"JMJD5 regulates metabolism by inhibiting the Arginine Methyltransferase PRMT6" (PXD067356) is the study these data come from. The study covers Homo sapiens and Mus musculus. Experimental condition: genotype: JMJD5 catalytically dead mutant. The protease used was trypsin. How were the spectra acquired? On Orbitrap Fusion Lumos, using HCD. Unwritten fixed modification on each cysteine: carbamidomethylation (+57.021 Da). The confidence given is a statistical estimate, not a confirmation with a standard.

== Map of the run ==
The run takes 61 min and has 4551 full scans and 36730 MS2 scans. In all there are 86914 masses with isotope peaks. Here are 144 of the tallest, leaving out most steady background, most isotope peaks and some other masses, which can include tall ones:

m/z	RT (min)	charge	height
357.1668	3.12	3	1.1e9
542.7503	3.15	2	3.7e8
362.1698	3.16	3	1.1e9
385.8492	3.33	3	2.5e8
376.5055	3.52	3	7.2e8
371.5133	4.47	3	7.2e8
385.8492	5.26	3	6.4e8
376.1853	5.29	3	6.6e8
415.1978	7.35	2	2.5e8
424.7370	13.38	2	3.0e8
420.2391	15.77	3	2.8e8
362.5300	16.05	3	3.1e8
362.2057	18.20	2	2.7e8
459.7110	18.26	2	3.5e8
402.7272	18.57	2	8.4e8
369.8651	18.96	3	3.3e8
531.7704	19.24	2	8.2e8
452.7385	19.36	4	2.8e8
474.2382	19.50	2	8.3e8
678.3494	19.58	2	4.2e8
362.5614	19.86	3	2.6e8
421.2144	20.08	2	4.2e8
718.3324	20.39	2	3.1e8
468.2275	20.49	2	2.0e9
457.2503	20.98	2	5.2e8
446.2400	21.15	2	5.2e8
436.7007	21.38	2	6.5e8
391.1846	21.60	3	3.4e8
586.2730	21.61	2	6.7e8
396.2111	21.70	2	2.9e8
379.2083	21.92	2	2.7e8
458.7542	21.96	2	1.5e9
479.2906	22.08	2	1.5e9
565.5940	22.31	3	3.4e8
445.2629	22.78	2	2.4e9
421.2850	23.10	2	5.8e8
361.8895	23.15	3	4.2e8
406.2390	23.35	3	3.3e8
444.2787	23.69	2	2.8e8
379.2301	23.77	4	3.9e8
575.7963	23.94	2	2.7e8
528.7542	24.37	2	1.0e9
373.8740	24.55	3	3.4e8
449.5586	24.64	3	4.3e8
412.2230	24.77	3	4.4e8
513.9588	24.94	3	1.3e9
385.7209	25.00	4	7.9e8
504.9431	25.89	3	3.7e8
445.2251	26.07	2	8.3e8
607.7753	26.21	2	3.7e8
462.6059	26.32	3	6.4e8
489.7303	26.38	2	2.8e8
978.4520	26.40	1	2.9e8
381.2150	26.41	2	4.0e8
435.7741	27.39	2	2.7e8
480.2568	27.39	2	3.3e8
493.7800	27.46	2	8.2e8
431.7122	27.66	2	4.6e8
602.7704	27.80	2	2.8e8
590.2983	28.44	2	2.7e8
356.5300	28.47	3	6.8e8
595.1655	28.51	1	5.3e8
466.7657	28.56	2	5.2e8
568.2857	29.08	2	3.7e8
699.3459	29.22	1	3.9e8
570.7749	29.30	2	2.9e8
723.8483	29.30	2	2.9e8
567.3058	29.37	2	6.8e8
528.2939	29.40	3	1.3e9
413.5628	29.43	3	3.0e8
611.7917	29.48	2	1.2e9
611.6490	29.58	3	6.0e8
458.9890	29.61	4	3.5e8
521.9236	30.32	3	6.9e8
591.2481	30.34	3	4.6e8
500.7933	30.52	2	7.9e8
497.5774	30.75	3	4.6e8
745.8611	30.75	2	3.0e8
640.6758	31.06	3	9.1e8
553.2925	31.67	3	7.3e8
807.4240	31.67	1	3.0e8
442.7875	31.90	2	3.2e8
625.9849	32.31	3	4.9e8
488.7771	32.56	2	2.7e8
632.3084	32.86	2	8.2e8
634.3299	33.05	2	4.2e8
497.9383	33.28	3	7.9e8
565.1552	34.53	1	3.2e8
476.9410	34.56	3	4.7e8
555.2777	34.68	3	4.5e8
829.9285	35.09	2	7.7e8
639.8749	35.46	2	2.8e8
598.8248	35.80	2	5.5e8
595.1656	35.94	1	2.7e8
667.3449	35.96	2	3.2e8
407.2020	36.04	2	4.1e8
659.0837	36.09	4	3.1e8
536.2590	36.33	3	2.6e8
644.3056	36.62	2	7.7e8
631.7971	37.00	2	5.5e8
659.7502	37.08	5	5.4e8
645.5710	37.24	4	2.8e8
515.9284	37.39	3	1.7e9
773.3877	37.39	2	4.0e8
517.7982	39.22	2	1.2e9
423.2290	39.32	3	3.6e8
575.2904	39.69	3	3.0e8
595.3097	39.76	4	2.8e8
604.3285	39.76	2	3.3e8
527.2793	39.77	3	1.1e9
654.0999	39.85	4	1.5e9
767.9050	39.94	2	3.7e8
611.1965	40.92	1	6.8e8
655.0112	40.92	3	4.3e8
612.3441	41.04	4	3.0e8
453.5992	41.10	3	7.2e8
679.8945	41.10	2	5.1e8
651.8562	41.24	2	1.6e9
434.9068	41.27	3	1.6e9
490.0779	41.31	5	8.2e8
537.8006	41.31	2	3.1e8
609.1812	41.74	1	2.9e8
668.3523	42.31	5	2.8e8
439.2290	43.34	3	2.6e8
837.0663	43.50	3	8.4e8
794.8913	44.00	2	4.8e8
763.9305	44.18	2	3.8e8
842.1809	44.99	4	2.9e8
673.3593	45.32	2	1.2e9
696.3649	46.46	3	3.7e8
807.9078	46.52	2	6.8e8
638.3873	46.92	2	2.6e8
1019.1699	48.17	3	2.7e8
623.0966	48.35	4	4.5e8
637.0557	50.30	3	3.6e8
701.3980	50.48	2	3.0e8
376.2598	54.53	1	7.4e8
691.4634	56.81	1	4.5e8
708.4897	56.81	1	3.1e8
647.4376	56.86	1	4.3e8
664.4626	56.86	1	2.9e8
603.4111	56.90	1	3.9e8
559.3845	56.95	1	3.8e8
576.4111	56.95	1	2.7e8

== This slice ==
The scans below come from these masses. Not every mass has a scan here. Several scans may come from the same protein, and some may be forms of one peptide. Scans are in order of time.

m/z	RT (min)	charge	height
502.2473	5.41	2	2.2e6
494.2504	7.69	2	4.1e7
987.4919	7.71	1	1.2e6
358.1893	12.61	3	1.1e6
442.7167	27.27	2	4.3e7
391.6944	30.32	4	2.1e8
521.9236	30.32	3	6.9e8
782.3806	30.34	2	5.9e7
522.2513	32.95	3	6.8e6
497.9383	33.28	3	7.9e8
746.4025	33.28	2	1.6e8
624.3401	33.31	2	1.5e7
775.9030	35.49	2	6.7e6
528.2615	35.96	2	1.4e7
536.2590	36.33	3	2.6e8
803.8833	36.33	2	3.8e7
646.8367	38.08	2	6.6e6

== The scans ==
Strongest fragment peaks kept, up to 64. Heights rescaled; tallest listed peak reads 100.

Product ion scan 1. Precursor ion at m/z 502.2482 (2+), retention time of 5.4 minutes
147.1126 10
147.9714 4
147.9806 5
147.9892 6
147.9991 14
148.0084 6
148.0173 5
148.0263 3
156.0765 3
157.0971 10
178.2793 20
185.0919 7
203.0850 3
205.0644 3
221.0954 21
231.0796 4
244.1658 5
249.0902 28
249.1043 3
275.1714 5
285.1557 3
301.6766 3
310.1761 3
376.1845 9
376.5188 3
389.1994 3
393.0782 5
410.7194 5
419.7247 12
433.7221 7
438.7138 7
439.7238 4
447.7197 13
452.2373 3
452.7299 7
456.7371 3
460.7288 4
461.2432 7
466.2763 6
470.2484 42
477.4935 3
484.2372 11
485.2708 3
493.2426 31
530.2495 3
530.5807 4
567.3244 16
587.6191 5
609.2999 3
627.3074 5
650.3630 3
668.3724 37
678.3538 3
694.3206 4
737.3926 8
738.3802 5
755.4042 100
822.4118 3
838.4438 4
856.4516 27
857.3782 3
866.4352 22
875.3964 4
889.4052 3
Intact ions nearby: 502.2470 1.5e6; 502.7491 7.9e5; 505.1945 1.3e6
Proposed peptides:
* M[Oxidation]TSTTRYK: 0.99
From: Pre-mRNA-processing factor 40 homolog A (PRPF40A, O75400)
Annotated peaks: 147.11 is y1, 185.09 is b2-CH4SO, 221.10 is a2, 231.08 is b2-H2O, 249.09 is b2, 310.18 is y2, 419.72 is y7-H2O(2+), 466.28 is y3, 470.25 is p-CH4SO(2+), 493.24 is p-H2O(2+), 567.32 is y4, 650.36 is y5-H2O, 668.37 is y5, 694.32 is b6, 737.39 is y6-H2O, 738.38 is y6-NH3, 755.40 is y6, 838.44 is y7-H2O, 856.45 is y7, 857.38 is b7

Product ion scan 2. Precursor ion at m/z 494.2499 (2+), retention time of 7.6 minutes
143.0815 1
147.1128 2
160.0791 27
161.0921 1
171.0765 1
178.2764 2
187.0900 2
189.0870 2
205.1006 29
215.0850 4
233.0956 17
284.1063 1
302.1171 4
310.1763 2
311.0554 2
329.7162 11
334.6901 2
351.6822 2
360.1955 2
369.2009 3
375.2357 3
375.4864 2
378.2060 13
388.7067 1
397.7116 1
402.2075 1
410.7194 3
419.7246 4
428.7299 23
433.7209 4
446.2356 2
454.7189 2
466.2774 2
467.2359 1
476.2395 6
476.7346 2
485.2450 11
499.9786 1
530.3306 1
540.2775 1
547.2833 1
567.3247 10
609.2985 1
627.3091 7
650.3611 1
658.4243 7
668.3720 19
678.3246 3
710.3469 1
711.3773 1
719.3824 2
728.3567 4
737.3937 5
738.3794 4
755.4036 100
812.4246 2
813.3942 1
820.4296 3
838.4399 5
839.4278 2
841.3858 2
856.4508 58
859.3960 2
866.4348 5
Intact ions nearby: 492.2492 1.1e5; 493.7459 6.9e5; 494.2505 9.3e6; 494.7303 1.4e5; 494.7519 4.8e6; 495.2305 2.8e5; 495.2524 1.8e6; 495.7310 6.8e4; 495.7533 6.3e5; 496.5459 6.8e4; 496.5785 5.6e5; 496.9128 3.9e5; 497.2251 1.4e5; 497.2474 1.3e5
Against scan 1, the neutral mass is about 16.00 Da lighter. The peaks in common include scan 1's y1, y2, y3, y4, y5, y6 and y7. Shifted by that mass: scan 1's b2 to 233.10, b6 to 678.32, b7 to 841.39.
Proposed peptides:
* MTSTTRYK: 0.99
From: Pre-mRNA-processing factor 40 homolog A (PRPF40A, O75400)
Annotated peaks: 147.11 is y1, 161.09 is internal TS-CO, 171.08 is internal TS-H2O, 189.09 is internal TS, 205.10 is a2, 215.09 is b2-H2O, 233.10 is b2, 302.12 is b3-H2O, 310.18 is y2, 334.69 is y5(2+), 369.20 is y6-H2O(2+), 378.21 is y6(2+), 419.72 is y7-H2O(2+), 428.73 is y7(2+), 446.24 is internal STTR, 466.28 is y3, 485.25 is p-H2O(2+), 567.32 is y4, 650.36 is y5-H2O, 668.37 is y5, 678.32 is b6, 737.39 is y6-H2O, 738.38 is y6-NH3, 755.40 is y6, 813.39 is a7, 838.44 is y7-H2O, 839.43 is y7-NH3, 841.39 is b7, 856.45 is y7

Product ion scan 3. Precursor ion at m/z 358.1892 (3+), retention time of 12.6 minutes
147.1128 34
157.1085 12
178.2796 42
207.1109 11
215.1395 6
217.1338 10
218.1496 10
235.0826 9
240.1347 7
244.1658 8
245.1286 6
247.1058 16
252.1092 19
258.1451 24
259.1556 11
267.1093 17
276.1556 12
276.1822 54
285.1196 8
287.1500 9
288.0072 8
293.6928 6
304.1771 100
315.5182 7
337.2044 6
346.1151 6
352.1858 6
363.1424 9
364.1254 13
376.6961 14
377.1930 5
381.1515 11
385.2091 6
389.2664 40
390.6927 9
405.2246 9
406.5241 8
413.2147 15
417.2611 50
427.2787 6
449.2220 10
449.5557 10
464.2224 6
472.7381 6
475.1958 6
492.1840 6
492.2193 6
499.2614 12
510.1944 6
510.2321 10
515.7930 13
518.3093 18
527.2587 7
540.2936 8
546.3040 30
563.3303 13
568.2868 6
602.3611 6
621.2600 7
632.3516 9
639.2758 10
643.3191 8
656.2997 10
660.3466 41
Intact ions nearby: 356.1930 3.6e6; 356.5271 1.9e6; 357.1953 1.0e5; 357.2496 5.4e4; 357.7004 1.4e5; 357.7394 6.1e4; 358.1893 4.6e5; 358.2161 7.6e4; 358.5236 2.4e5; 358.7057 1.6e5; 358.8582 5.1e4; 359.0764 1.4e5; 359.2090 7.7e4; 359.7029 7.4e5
Proposed peptides:
* RFLENHEK: 0.99
From: Pre-mRNA-processing factor 40 homolog A (PRPF40A, O75400)
Annotated peaks: 147.11 is y1, 207.11 is y3(2+), 252.11 is internal NH, 258.15 is y2-H2O, 267.11 is internal HE, 276.16 is y2, 276.18 is a2, 287.15 is b2-NH3, 304.18 is b2, 352.19 is p-H2O(3+), 363.14 is internal ENH-H2O, 381.15 is internal ENH, 389.27 is a3, 390.69 is b6-NH3(2+), 413.21 is y3, 417.26 is b3, 510.19 is internal ENHE, 510.23 is y4-NH3, 518.31 is a4, 527.26 is y4, 546.30 is b4, 632.35 is a5, 639.28 is y5-NH3, 643.32 is b5-NH3, 656.30 is y5, 660.35 is b5

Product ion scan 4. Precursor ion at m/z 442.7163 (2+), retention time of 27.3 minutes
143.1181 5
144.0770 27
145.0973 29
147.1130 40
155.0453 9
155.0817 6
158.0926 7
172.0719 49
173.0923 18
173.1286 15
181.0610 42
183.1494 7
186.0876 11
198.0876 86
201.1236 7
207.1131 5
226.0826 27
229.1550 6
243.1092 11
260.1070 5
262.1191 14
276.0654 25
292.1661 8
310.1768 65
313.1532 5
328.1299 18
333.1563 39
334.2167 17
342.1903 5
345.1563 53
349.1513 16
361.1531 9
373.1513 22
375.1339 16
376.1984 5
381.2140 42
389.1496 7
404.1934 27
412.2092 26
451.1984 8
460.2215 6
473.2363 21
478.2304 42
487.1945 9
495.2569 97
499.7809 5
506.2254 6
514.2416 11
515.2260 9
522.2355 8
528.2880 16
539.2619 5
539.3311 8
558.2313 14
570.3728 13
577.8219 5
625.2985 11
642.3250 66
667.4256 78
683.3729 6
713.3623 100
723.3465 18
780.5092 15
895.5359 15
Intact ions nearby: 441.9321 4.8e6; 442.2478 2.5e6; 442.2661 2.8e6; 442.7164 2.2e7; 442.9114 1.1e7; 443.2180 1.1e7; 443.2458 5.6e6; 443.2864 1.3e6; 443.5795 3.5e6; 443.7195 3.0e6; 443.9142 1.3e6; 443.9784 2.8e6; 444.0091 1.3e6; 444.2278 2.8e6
Proposed peptides:
* [Carbamyl]-QAFNAYK: 0.80
From: Pre-mRNA-processing factor 40 homolog A (PRPF40A, O75400) (or a close relative), if the peptide is right
Annotated peaks: 144.08 is a1, 147.11 is y1, 158.09 is internal NA-CO, 172.07 is b1, 186.09 is internal NA, 226.08 is b2-NH3, 243.11 is b2, 262.12 is internal FN, 292.17 is y2-H2O, 310.18 is y2, 313.15 is y5-NH3(2+), 333.16 is internal AFN, 349.15 is internal NAY, 373.15 is b3-NH3, 381.21 is y3, 404.19 is internal AFNA, 478.23 is y4-NH3, 487.19 is b4-NH3, 495.26 is y4, 558.23 is b5-NH3, 625.30 is y5-NH3, 642.33 is y5, 713.36 is y6

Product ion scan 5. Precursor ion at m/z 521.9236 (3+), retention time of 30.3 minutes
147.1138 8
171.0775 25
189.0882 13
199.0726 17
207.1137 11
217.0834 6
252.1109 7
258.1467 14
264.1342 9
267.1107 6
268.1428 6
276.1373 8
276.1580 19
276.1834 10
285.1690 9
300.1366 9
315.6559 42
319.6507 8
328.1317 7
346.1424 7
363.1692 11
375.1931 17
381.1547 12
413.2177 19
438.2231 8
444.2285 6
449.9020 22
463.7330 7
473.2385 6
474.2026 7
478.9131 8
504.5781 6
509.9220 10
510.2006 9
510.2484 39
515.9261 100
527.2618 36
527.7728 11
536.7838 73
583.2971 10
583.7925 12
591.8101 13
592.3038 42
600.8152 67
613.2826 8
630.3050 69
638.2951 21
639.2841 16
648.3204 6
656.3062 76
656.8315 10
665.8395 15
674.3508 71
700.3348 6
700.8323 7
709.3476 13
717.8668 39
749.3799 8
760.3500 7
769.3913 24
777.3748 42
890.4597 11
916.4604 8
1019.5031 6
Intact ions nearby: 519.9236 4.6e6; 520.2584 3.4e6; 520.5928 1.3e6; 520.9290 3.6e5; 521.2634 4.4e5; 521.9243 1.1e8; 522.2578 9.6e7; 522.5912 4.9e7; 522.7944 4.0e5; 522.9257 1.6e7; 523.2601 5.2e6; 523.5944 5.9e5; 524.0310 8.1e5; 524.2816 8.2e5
Compared with scan 3, the neutral mass is about 491.20 Da heavier. The peaks in common include scan 3's y1, y2, y3, y3(2+), y4 and y5.
Proposed peptides:
* ESFQRFLENHEK: 0.99
From: Pre-mRNA-processing factor 40 homolog A (PRPF40A, O75400)
Annotated peaks: 147.11 is y1, 189.09 is a2, 199.07 is b2-H2O, 207.11 is y3(2+), 217.08 is b2, 252.11 is internal NH, 258.15 is y2-H2O, 264.13 is y4(2+), 267.11 is internal HE, 276.14 is internal FQ, 276.16 is y2, 285.17 is internal QR, 315.66 is b5-H2O(2+), 319.65 is y5-H2O(2+), 346.14 is b3-H2O, 363.17 is internal SFQ, 381.15 is internal ENH, 413.22 is y3, 449.90 is y10(3+), 474.20 is b4-H2O, 478.91 is y11(3+), 510.20 is internal ENHE, 515.93 is p-H2O(3+), 527.26 is y4, 536.78 is y8(2+), 591.81 is y9-H2O(2+), 592.30 is y9-NH3(2+), 600.82 is y9(2+), 630.31 is b5-H2O, 638.30 is y5-H2O, 639.28 is y5-NH3, 648.32 is b5, 656.31 is y5, 665.84 is y10-NH3(2+), 674.35 is y10(2+), 700.33 is b11-H2O(2+), 700.83 is b11-H2O(2+)+i, 709.35 is y11-NH3(2+), 717.87 is y11(2+), 769.39 is y6, 777.37 is b6-H2O, 890.46 is b7-H2O, 916.46 is y7, 1019.50 is b8-H2O

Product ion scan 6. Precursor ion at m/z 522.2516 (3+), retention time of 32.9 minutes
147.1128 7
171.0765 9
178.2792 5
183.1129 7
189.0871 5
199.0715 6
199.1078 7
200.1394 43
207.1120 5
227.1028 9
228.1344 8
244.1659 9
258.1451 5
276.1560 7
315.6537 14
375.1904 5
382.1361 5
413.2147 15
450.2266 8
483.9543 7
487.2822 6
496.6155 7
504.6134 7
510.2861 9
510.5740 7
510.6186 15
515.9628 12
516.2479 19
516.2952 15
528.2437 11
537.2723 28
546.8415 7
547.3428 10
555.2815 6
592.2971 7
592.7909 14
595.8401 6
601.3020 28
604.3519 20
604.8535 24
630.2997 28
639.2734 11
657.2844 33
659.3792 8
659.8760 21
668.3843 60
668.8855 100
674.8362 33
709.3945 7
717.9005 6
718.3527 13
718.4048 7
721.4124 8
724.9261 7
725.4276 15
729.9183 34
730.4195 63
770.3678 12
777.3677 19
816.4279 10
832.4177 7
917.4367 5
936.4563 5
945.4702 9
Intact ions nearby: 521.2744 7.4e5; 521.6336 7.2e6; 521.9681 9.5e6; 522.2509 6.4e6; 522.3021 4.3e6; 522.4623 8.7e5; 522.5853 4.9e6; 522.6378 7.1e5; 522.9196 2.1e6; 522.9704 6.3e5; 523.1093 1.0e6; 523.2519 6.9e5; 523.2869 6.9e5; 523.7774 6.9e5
Relative to scan 5, this peptide measures about 0.98 Da heavier. The peaks in common include that scan's y1, y2, y3 and y3(2+). Moved by the same mass, divided by the ion's charge: scan 5's y4 to 528.24, y5 to 657.28, y6 to 770.37, y7 to 917.44, y8(2+) to 537.27.
Proposed peptides:
* ESFQRFLEN[Deamidated]HEK: 0.99
From: Pre-mRNA-processing factor 40 homolog A (PRPF40A, O75400)
Annotated peaks: 147.11 is y1, 189.09 is a2, 199.07 is b2-H2O, 207.11 is y3(2+), 258.15 is y2-H2O, 276.16 is y2, 315.65 is b5-H2O(2+), 382.14 is internal EN[Deamidated]H, 413.21 is y3, 450.23 is y10(3+), 516.25 is p-H2O(3+), 528.24 is y4, 537.27 is y8(2+), 592.30 is y9-H2O(2+), 592.79 is y9-NH3(2+), 601.30 is y9(2+), 630.30 is b5-H2O, 639.27 is y5-H2O, 657.28 is y5, 674.84 is y10(2+), 718.35 is y11(2+), 770.37 is y6, 777.37 is b6-H2O, 917.44 is y7

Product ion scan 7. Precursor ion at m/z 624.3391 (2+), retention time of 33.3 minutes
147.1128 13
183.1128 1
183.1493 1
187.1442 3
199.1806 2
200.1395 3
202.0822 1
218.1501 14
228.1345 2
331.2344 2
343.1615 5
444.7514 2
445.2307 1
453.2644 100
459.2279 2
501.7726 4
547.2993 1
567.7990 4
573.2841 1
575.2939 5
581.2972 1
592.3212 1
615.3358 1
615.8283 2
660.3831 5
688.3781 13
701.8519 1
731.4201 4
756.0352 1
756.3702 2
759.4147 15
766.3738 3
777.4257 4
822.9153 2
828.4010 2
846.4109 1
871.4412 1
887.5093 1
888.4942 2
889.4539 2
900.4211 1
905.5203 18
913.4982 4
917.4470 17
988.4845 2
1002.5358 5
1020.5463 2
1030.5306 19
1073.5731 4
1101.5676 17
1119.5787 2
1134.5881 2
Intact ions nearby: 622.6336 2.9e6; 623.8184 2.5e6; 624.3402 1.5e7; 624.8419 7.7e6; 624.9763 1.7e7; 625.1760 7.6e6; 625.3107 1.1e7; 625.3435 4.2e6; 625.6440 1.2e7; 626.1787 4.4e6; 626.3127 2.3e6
Proposed peptides:
* INDPRYSALAK: 0.99
From: Pre-mRNA-processing factor 40 homolog A (PRPF40A, O75400)
Annotated peaks: 147.11 is y1, 200.14 is a2, 218.15 is y2, 228.13 is b2, 331.23 is y3, 343.16 is b3, 444.75 is y8-NH3(2+), 453.26 is y8(2+), 459.23 is b8(2+), 501.77 is y9-H2O(2+), 567.80 is y10(2+), 575.29 is internal PRYSA, 615.34 is p-H2O(2+), 615.83 is p-NH3(2+), 688.38 is internal PRYSAL, 828.40 is b7-H2O, 846.41 is b7, 887.51 is y8-H2O, 888.49 is y8-NH3, 889.45 is a8, 900.42 is b8-NH3, 905.52 is y8, 917.45 is b8, 1002.54 is y9-H2O, 1020.55 is y9, 1030.53 is b9, 1073.57 is a10, 1101.57 is b10, 1134.59 is y10

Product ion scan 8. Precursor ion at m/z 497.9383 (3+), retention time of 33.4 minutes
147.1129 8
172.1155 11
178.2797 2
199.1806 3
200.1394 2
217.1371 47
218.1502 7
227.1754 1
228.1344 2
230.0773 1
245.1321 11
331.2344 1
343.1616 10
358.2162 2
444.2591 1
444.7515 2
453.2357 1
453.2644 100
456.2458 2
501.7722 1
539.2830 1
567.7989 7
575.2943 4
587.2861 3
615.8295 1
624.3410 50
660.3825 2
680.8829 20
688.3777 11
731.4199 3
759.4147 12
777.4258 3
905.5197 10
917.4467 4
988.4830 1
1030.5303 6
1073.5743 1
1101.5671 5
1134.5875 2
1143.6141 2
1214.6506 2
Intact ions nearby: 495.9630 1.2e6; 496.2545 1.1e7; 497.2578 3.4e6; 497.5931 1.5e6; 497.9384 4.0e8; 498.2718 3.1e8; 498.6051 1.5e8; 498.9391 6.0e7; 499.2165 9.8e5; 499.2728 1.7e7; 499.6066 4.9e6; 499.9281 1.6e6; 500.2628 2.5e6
Relative to scan 7, the neutral mass is about 244.13 Da heavier. The two peak together, so the shorter may have broken off the longer in the ion source. Shared peaks include scan 7's y1, y2, y3, y8, y8(2+), y10 and y10(2+). Moved by the same mass: that scan's b3 to 587.29 (b5 here).
Proposed peptides:
* MIINDPRYSALAK: 0.99
From: Pre-mRNA-processing factor 40 homolog A (PRPF40A, O75400)
Annotated peaks: 147.11 is y1, 199.18 is internal II-CO, 200.14 is y2-H2O, 217.14 is a2, 218.15 is y2, 227.18 is internal II, 228.13 is internal IN, 230.08 is internal ND, 245.13 is b2, 331.23 is y3, 343.16 is internal IND, 358.22 is b3, 444.26 is y8-H2O(2+), 444.75 is y8-NH3(2+), 453.26 is y8(2+), 456.25 is internal IIND, 501.77 is y9-H2O(2+), 567.80 is y10(2+), 575.29 is internal PRYSA, 587.29 is b5, 615.83 is y11-NH3(2+), 624.34 is y11(2+), 680.88 is y12(2+), 688.38 is internal PRYSAL, 905.52 is y8, 1134.59 is y10

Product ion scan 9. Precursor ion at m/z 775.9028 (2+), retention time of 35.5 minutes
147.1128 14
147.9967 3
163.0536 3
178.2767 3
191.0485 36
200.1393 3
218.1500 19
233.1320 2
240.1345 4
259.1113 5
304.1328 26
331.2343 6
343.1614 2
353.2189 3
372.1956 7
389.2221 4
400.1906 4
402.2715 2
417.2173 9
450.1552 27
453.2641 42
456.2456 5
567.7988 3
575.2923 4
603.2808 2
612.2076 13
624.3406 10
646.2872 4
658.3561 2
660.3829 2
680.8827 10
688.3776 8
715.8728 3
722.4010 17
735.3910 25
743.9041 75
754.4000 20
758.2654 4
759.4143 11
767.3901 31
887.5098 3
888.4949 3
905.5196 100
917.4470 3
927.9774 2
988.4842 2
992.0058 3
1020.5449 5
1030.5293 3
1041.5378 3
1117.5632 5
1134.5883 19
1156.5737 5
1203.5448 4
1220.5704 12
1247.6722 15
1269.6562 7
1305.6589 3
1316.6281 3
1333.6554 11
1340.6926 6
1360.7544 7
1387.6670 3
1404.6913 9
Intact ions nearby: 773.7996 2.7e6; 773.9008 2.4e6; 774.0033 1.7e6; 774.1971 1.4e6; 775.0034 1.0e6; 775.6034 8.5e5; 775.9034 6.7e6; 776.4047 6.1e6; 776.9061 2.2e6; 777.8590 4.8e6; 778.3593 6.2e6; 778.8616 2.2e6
Relative to scan 8, the neutral mass is about 59.00 Da heavier. Recurring here: scan 8's y2, y3, y8, y8(2+), y10, y10(2+), y11(2+) and y12(2+). Moved by the same mass: scan 8's b2 to 304.13, b3 to 417.22, b5 to 646.29.
Proposed peptides:
* [Carbamyl]-M[Oxidation]IINDPRYSALAK: 0.90
From: Pre-mRNA-processing factor 40 homolog A (PRPF40A, O75400)
Annotated peaks: 147.11 is y1, 163.05 is a1, 191.05 is b1, 200.14 is y2-H2O, 218.15 is y2, 240.13 is b2-CH4SO, 304.13 is b2, 331.23 is y3, 343.16 is internal IND, 353.22 is b3-CH4SO, 389.22 is a3, 402.27 is y4, 417.22 is b3, 453.26 is y8(2+), 456.25 is internal IIND, 567.80 is y10(2+), 575.29 is internal PRYSA, 624.34 is y11(2+), 646.29 is b5, 680.88 is y12(2+), 688.38 is internal PRYSAL, 743.90 is p-CH4SO(2+), 767.39 is p-NH3(2+), 887.51 is y8-H2O, 888.49 is y8-NH3, 905.52 is y8, 1020.54 is y9, 1117.56 is y10-NH3, 1134.59 is y10, 1156.57 is b10-CH4SO, 1203.54 is b10-NH3, 1220.57 is b10, 1247.67 is y11, 1269.66 is b11-CH4SO, 1305.66 is a11, 1316.63 is b11-NH3, 1333.66 is b11, 1340.69 is b12-CH4SO, 1360.75 is y12, 1387.67 is b12-NH3, 1404.69 is b12

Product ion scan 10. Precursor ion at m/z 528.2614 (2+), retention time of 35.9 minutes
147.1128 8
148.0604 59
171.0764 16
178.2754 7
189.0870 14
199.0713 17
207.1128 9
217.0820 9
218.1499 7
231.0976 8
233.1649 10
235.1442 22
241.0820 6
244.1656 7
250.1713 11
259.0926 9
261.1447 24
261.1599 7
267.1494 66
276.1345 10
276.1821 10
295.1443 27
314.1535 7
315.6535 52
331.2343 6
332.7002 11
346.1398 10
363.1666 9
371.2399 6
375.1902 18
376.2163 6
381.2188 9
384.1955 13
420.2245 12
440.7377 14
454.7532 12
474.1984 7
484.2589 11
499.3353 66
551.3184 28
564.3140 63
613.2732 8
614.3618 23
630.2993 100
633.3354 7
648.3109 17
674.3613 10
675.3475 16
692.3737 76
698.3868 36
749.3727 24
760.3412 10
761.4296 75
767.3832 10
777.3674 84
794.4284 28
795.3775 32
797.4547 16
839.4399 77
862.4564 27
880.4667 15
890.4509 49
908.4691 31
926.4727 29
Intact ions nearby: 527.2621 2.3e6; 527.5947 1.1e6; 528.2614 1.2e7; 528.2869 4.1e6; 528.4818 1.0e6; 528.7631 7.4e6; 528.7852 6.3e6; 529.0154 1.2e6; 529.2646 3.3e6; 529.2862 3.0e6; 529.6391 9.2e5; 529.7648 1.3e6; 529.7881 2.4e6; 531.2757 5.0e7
Compared with scan 5, the neutral mass is about 508.24 Da lighter. Recurring here: scan 5's b2 and b5. Shifted by that mass, divided by the ion's charge: scan 5's y5 to 148.06 (y1 here), y6 to 261.14 (y2 here), y10(2+) to 420.22 (y6(2+) here).
Proposed peptides:
* ESFQRFLE: 0.99
From: Pre-mRNA-processing factor 40 homolog A (PRPF40A, O75400)
Annotated peaks: 148.06 is y1, 189.09 is a2, 199.07 is b2-H2O, 217.08 is b2, 233.16 is internal FL-CO, 261.14 is y2, 261.16 is internal FL, 276.13 is internal FQ, 315.65 is b5-H2O(2+), 346.14 is b3-H2O, 363.17 is internal SFQ, 420.22 is y6(2+), 474.20 is b4-H2O, 564.31 is y4, 630.30 is b5-H2O, 648.31 is b5, 674.36 is y5-H2O, 675.35 is y5-NH3, 692.37 is y5, 767.38 is a6, 777.37 is b6-H2O, 795.38 is b6, 839.44 is y6, 880.47 is a7, 890.45 is b7-H2O, 908.47 is b7, 926.47 is y7

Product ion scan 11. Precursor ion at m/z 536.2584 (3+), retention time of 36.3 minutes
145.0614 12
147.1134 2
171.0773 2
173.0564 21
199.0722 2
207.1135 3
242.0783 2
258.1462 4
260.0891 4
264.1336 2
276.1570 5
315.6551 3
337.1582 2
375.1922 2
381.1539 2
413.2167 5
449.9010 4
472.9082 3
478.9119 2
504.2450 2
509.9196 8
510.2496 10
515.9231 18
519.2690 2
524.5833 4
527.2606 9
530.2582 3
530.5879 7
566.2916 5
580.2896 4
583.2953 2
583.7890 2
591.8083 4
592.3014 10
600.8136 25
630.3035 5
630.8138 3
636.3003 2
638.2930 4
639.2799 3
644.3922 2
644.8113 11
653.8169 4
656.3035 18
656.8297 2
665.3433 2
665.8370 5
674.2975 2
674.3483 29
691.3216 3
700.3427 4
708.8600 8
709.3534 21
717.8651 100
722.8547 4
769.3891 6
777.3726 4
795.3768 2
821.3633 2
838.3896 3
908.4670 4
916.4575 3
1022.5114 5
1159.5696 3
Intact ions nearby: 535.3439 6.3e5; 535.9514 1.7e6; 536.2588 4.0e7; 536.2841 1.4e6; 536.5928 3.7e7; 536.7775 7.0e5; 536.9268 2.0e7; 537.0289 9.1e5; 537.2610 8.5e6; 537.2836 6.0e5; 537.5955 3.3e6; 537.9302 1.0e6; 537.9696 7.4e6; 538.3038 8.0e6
Compared with scan 5, this peptide measures about 43.00 Da heavier. Shared peaks include scan 5's y5, y6, y7, y9(2+), y10(2+), y10(3+), y11(2+) and y11(3+). Shifted by that mass: that scan's b2 to 260.09, b5 to 691.32.
Proposed peptides:
* [Carbamyl]-ESFQRFLENHEK: 0.90
From: Pre-mRNA-processing factor 40 homolog A (PRPF40A, O75400)
Annotated peaks: 145.06 is a1, 147.11 is y1, 173.06 is b1, 207.11 is y3(2+), 242.08 is b2-H2O, 258.15 is y2-H2O, 260.09 is b2, 264.13 is y4(2+), 276.16 is y2, 337.16 is b5-H2O(2+), 381.15 is internal ENH, 413.22 is y3, 449.90 is y10(3+), 478.91 is y11(3+), 504.25 is internal FLEN, 519.27 is internal SFQR, 527.26 is y4, 530.26 is p-H2O(3+), 530.59 is p-NH3(3+), 591.81 is y9-H2O(2+), 592.30 is y9-NH3(2+), 600.81 is y9(2+), 638.29 is y5-H2O, 639.28 is y5-NH3, 656.30 is y5, 665.34 is y10-H2O(2+), 665.84 is y10-NH3(2+), 674.30 is b5-NH3, 674.35 is y10(2+), 691.32 is b5, 708.86 is y11-H2O(2+), 709.35 is y11-NH3(2+), 717.87 is y11(2+), 769.39 is y6, 821.36 is b6-NH3, 838.39 is b6, 916.46 is y7

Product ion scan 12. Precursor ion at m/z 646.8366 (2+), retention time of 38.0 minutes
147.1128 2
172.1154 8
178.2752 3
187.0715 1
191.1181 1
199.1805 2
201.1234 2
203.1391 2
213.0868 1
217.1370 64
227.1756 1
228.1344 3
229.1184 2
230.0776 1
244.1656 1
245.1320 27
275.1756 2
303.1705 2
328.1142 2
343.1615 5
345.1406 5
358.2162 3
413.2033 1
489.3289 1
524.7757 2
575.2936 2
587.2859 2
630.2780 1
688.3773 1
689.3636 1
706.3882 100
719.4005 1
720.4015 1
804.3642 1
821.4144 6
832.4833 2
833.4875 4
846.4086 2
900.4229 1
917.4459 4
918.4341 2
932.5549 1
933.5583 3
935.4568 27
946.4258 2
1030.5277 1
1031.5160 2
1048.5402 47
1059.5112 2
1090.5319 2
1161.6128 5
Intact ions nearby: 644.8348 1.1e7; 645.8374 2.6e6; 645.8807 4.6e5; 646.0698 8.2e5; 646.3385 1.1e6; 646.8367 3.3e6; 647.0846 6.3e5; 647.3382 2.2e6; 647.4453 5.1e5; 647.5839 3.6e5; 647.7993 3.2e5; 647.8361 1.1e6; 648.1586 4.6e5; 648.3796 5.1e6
Relative to scan 8, the neutral mass is about 199.13 Da lighter. The peaks in common include scan 8's b2, b3 and b5. Moved by the same mass, divided by the ion's charge: that scan's y8 to 706.39 (y6 here), y10 to 935.46 (y8 here), y11(2+) to 524.78 (y9(2+) here).
Proposed peptides:
* MIINDPRYSAL: 0.99
From: Pre-mRNA-processing factor 40 homolog A (PRPF40A, O75400)
Annotated peaks: 199.18 is internal II-CO, 203.14 is y2, 213.09 is internal DP, 217.14 is a2, 227.18 is internal II, 228.13 is internal IN, 230.08 is internal ND, 245.13 is b2, 343.16 is internal IND, 358.22 is b3, 524.78 is y9(2+), 575.29 is internal PRYSA, 587.29 is b5, 688.38 is y6-H2O, 689.36 is y6-NH3, 706.39 is y6, 821.41 is y7, 917.45 is y8-H2O, 918.43 is y8-NH3, 935.46 is y8, 1030.53 is y9-H2O, 1031.52 is y9-NH3, 1048.54 is y9, 1090.53 is b9

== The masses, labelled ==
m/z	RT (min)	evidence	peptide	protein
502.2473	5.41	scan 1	M[Oxidation]TSTTRYK	PRPF40A
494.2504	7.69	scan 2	MTSTTRYK	PRPF40A
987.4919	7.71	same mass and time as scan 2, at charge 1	MTSTTRYK	PRPF40A
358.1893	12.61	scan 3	RFLENHEK	PRPF40A
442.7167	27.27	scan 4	[Carbamyl]-QAFNAYK (uncertain)	PRPF40A (or a close relative), if the peptide is right
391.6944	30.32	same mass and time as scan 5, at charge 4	ESFQRFLENHEK	PRPF40A
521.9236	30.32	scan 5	ESFQRFLENHEK	PRPF40A
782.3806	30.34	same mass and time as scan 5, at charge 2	ESFQRFLENHEK	PRPF40A
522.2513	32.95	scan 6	ESFQRFLEN[Deamidated]HEK	PRPF40A
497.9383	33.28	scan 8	MIINDPRYSALAK	PRPF40A
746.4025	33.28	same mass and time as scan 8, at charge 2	MIINDPRYSALAK	PRPF40A
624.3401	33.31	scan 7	INDPRYSALAK	PRPF40A
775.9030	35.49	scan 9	[Carbamyl]-M[Oxidation]IINDPRYSALAK	PRPF40A
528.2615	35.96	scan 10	ESFQRFLE	PRPF40A
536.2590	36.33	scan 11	[Carbamyl]-ESFQRFLENHEK	PRPF40A
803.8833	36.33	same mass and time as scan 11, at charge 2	[Carbamyl]-ESFQRFLENHEK	PRPF40A
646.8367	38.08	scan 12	MIINDPRYSAL	PRPF40A

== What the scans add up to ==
- Scans 1, 2, 3, 5, 6, 7, 8, 9, 10, 11 and 12: 7 peptides of Pre-mRNA-processing factor 40 homolog A (PRPF40A, O75400). These scans cover residues 421-433 and 465-484 of its 957 residues. Scan 4 may belong here too.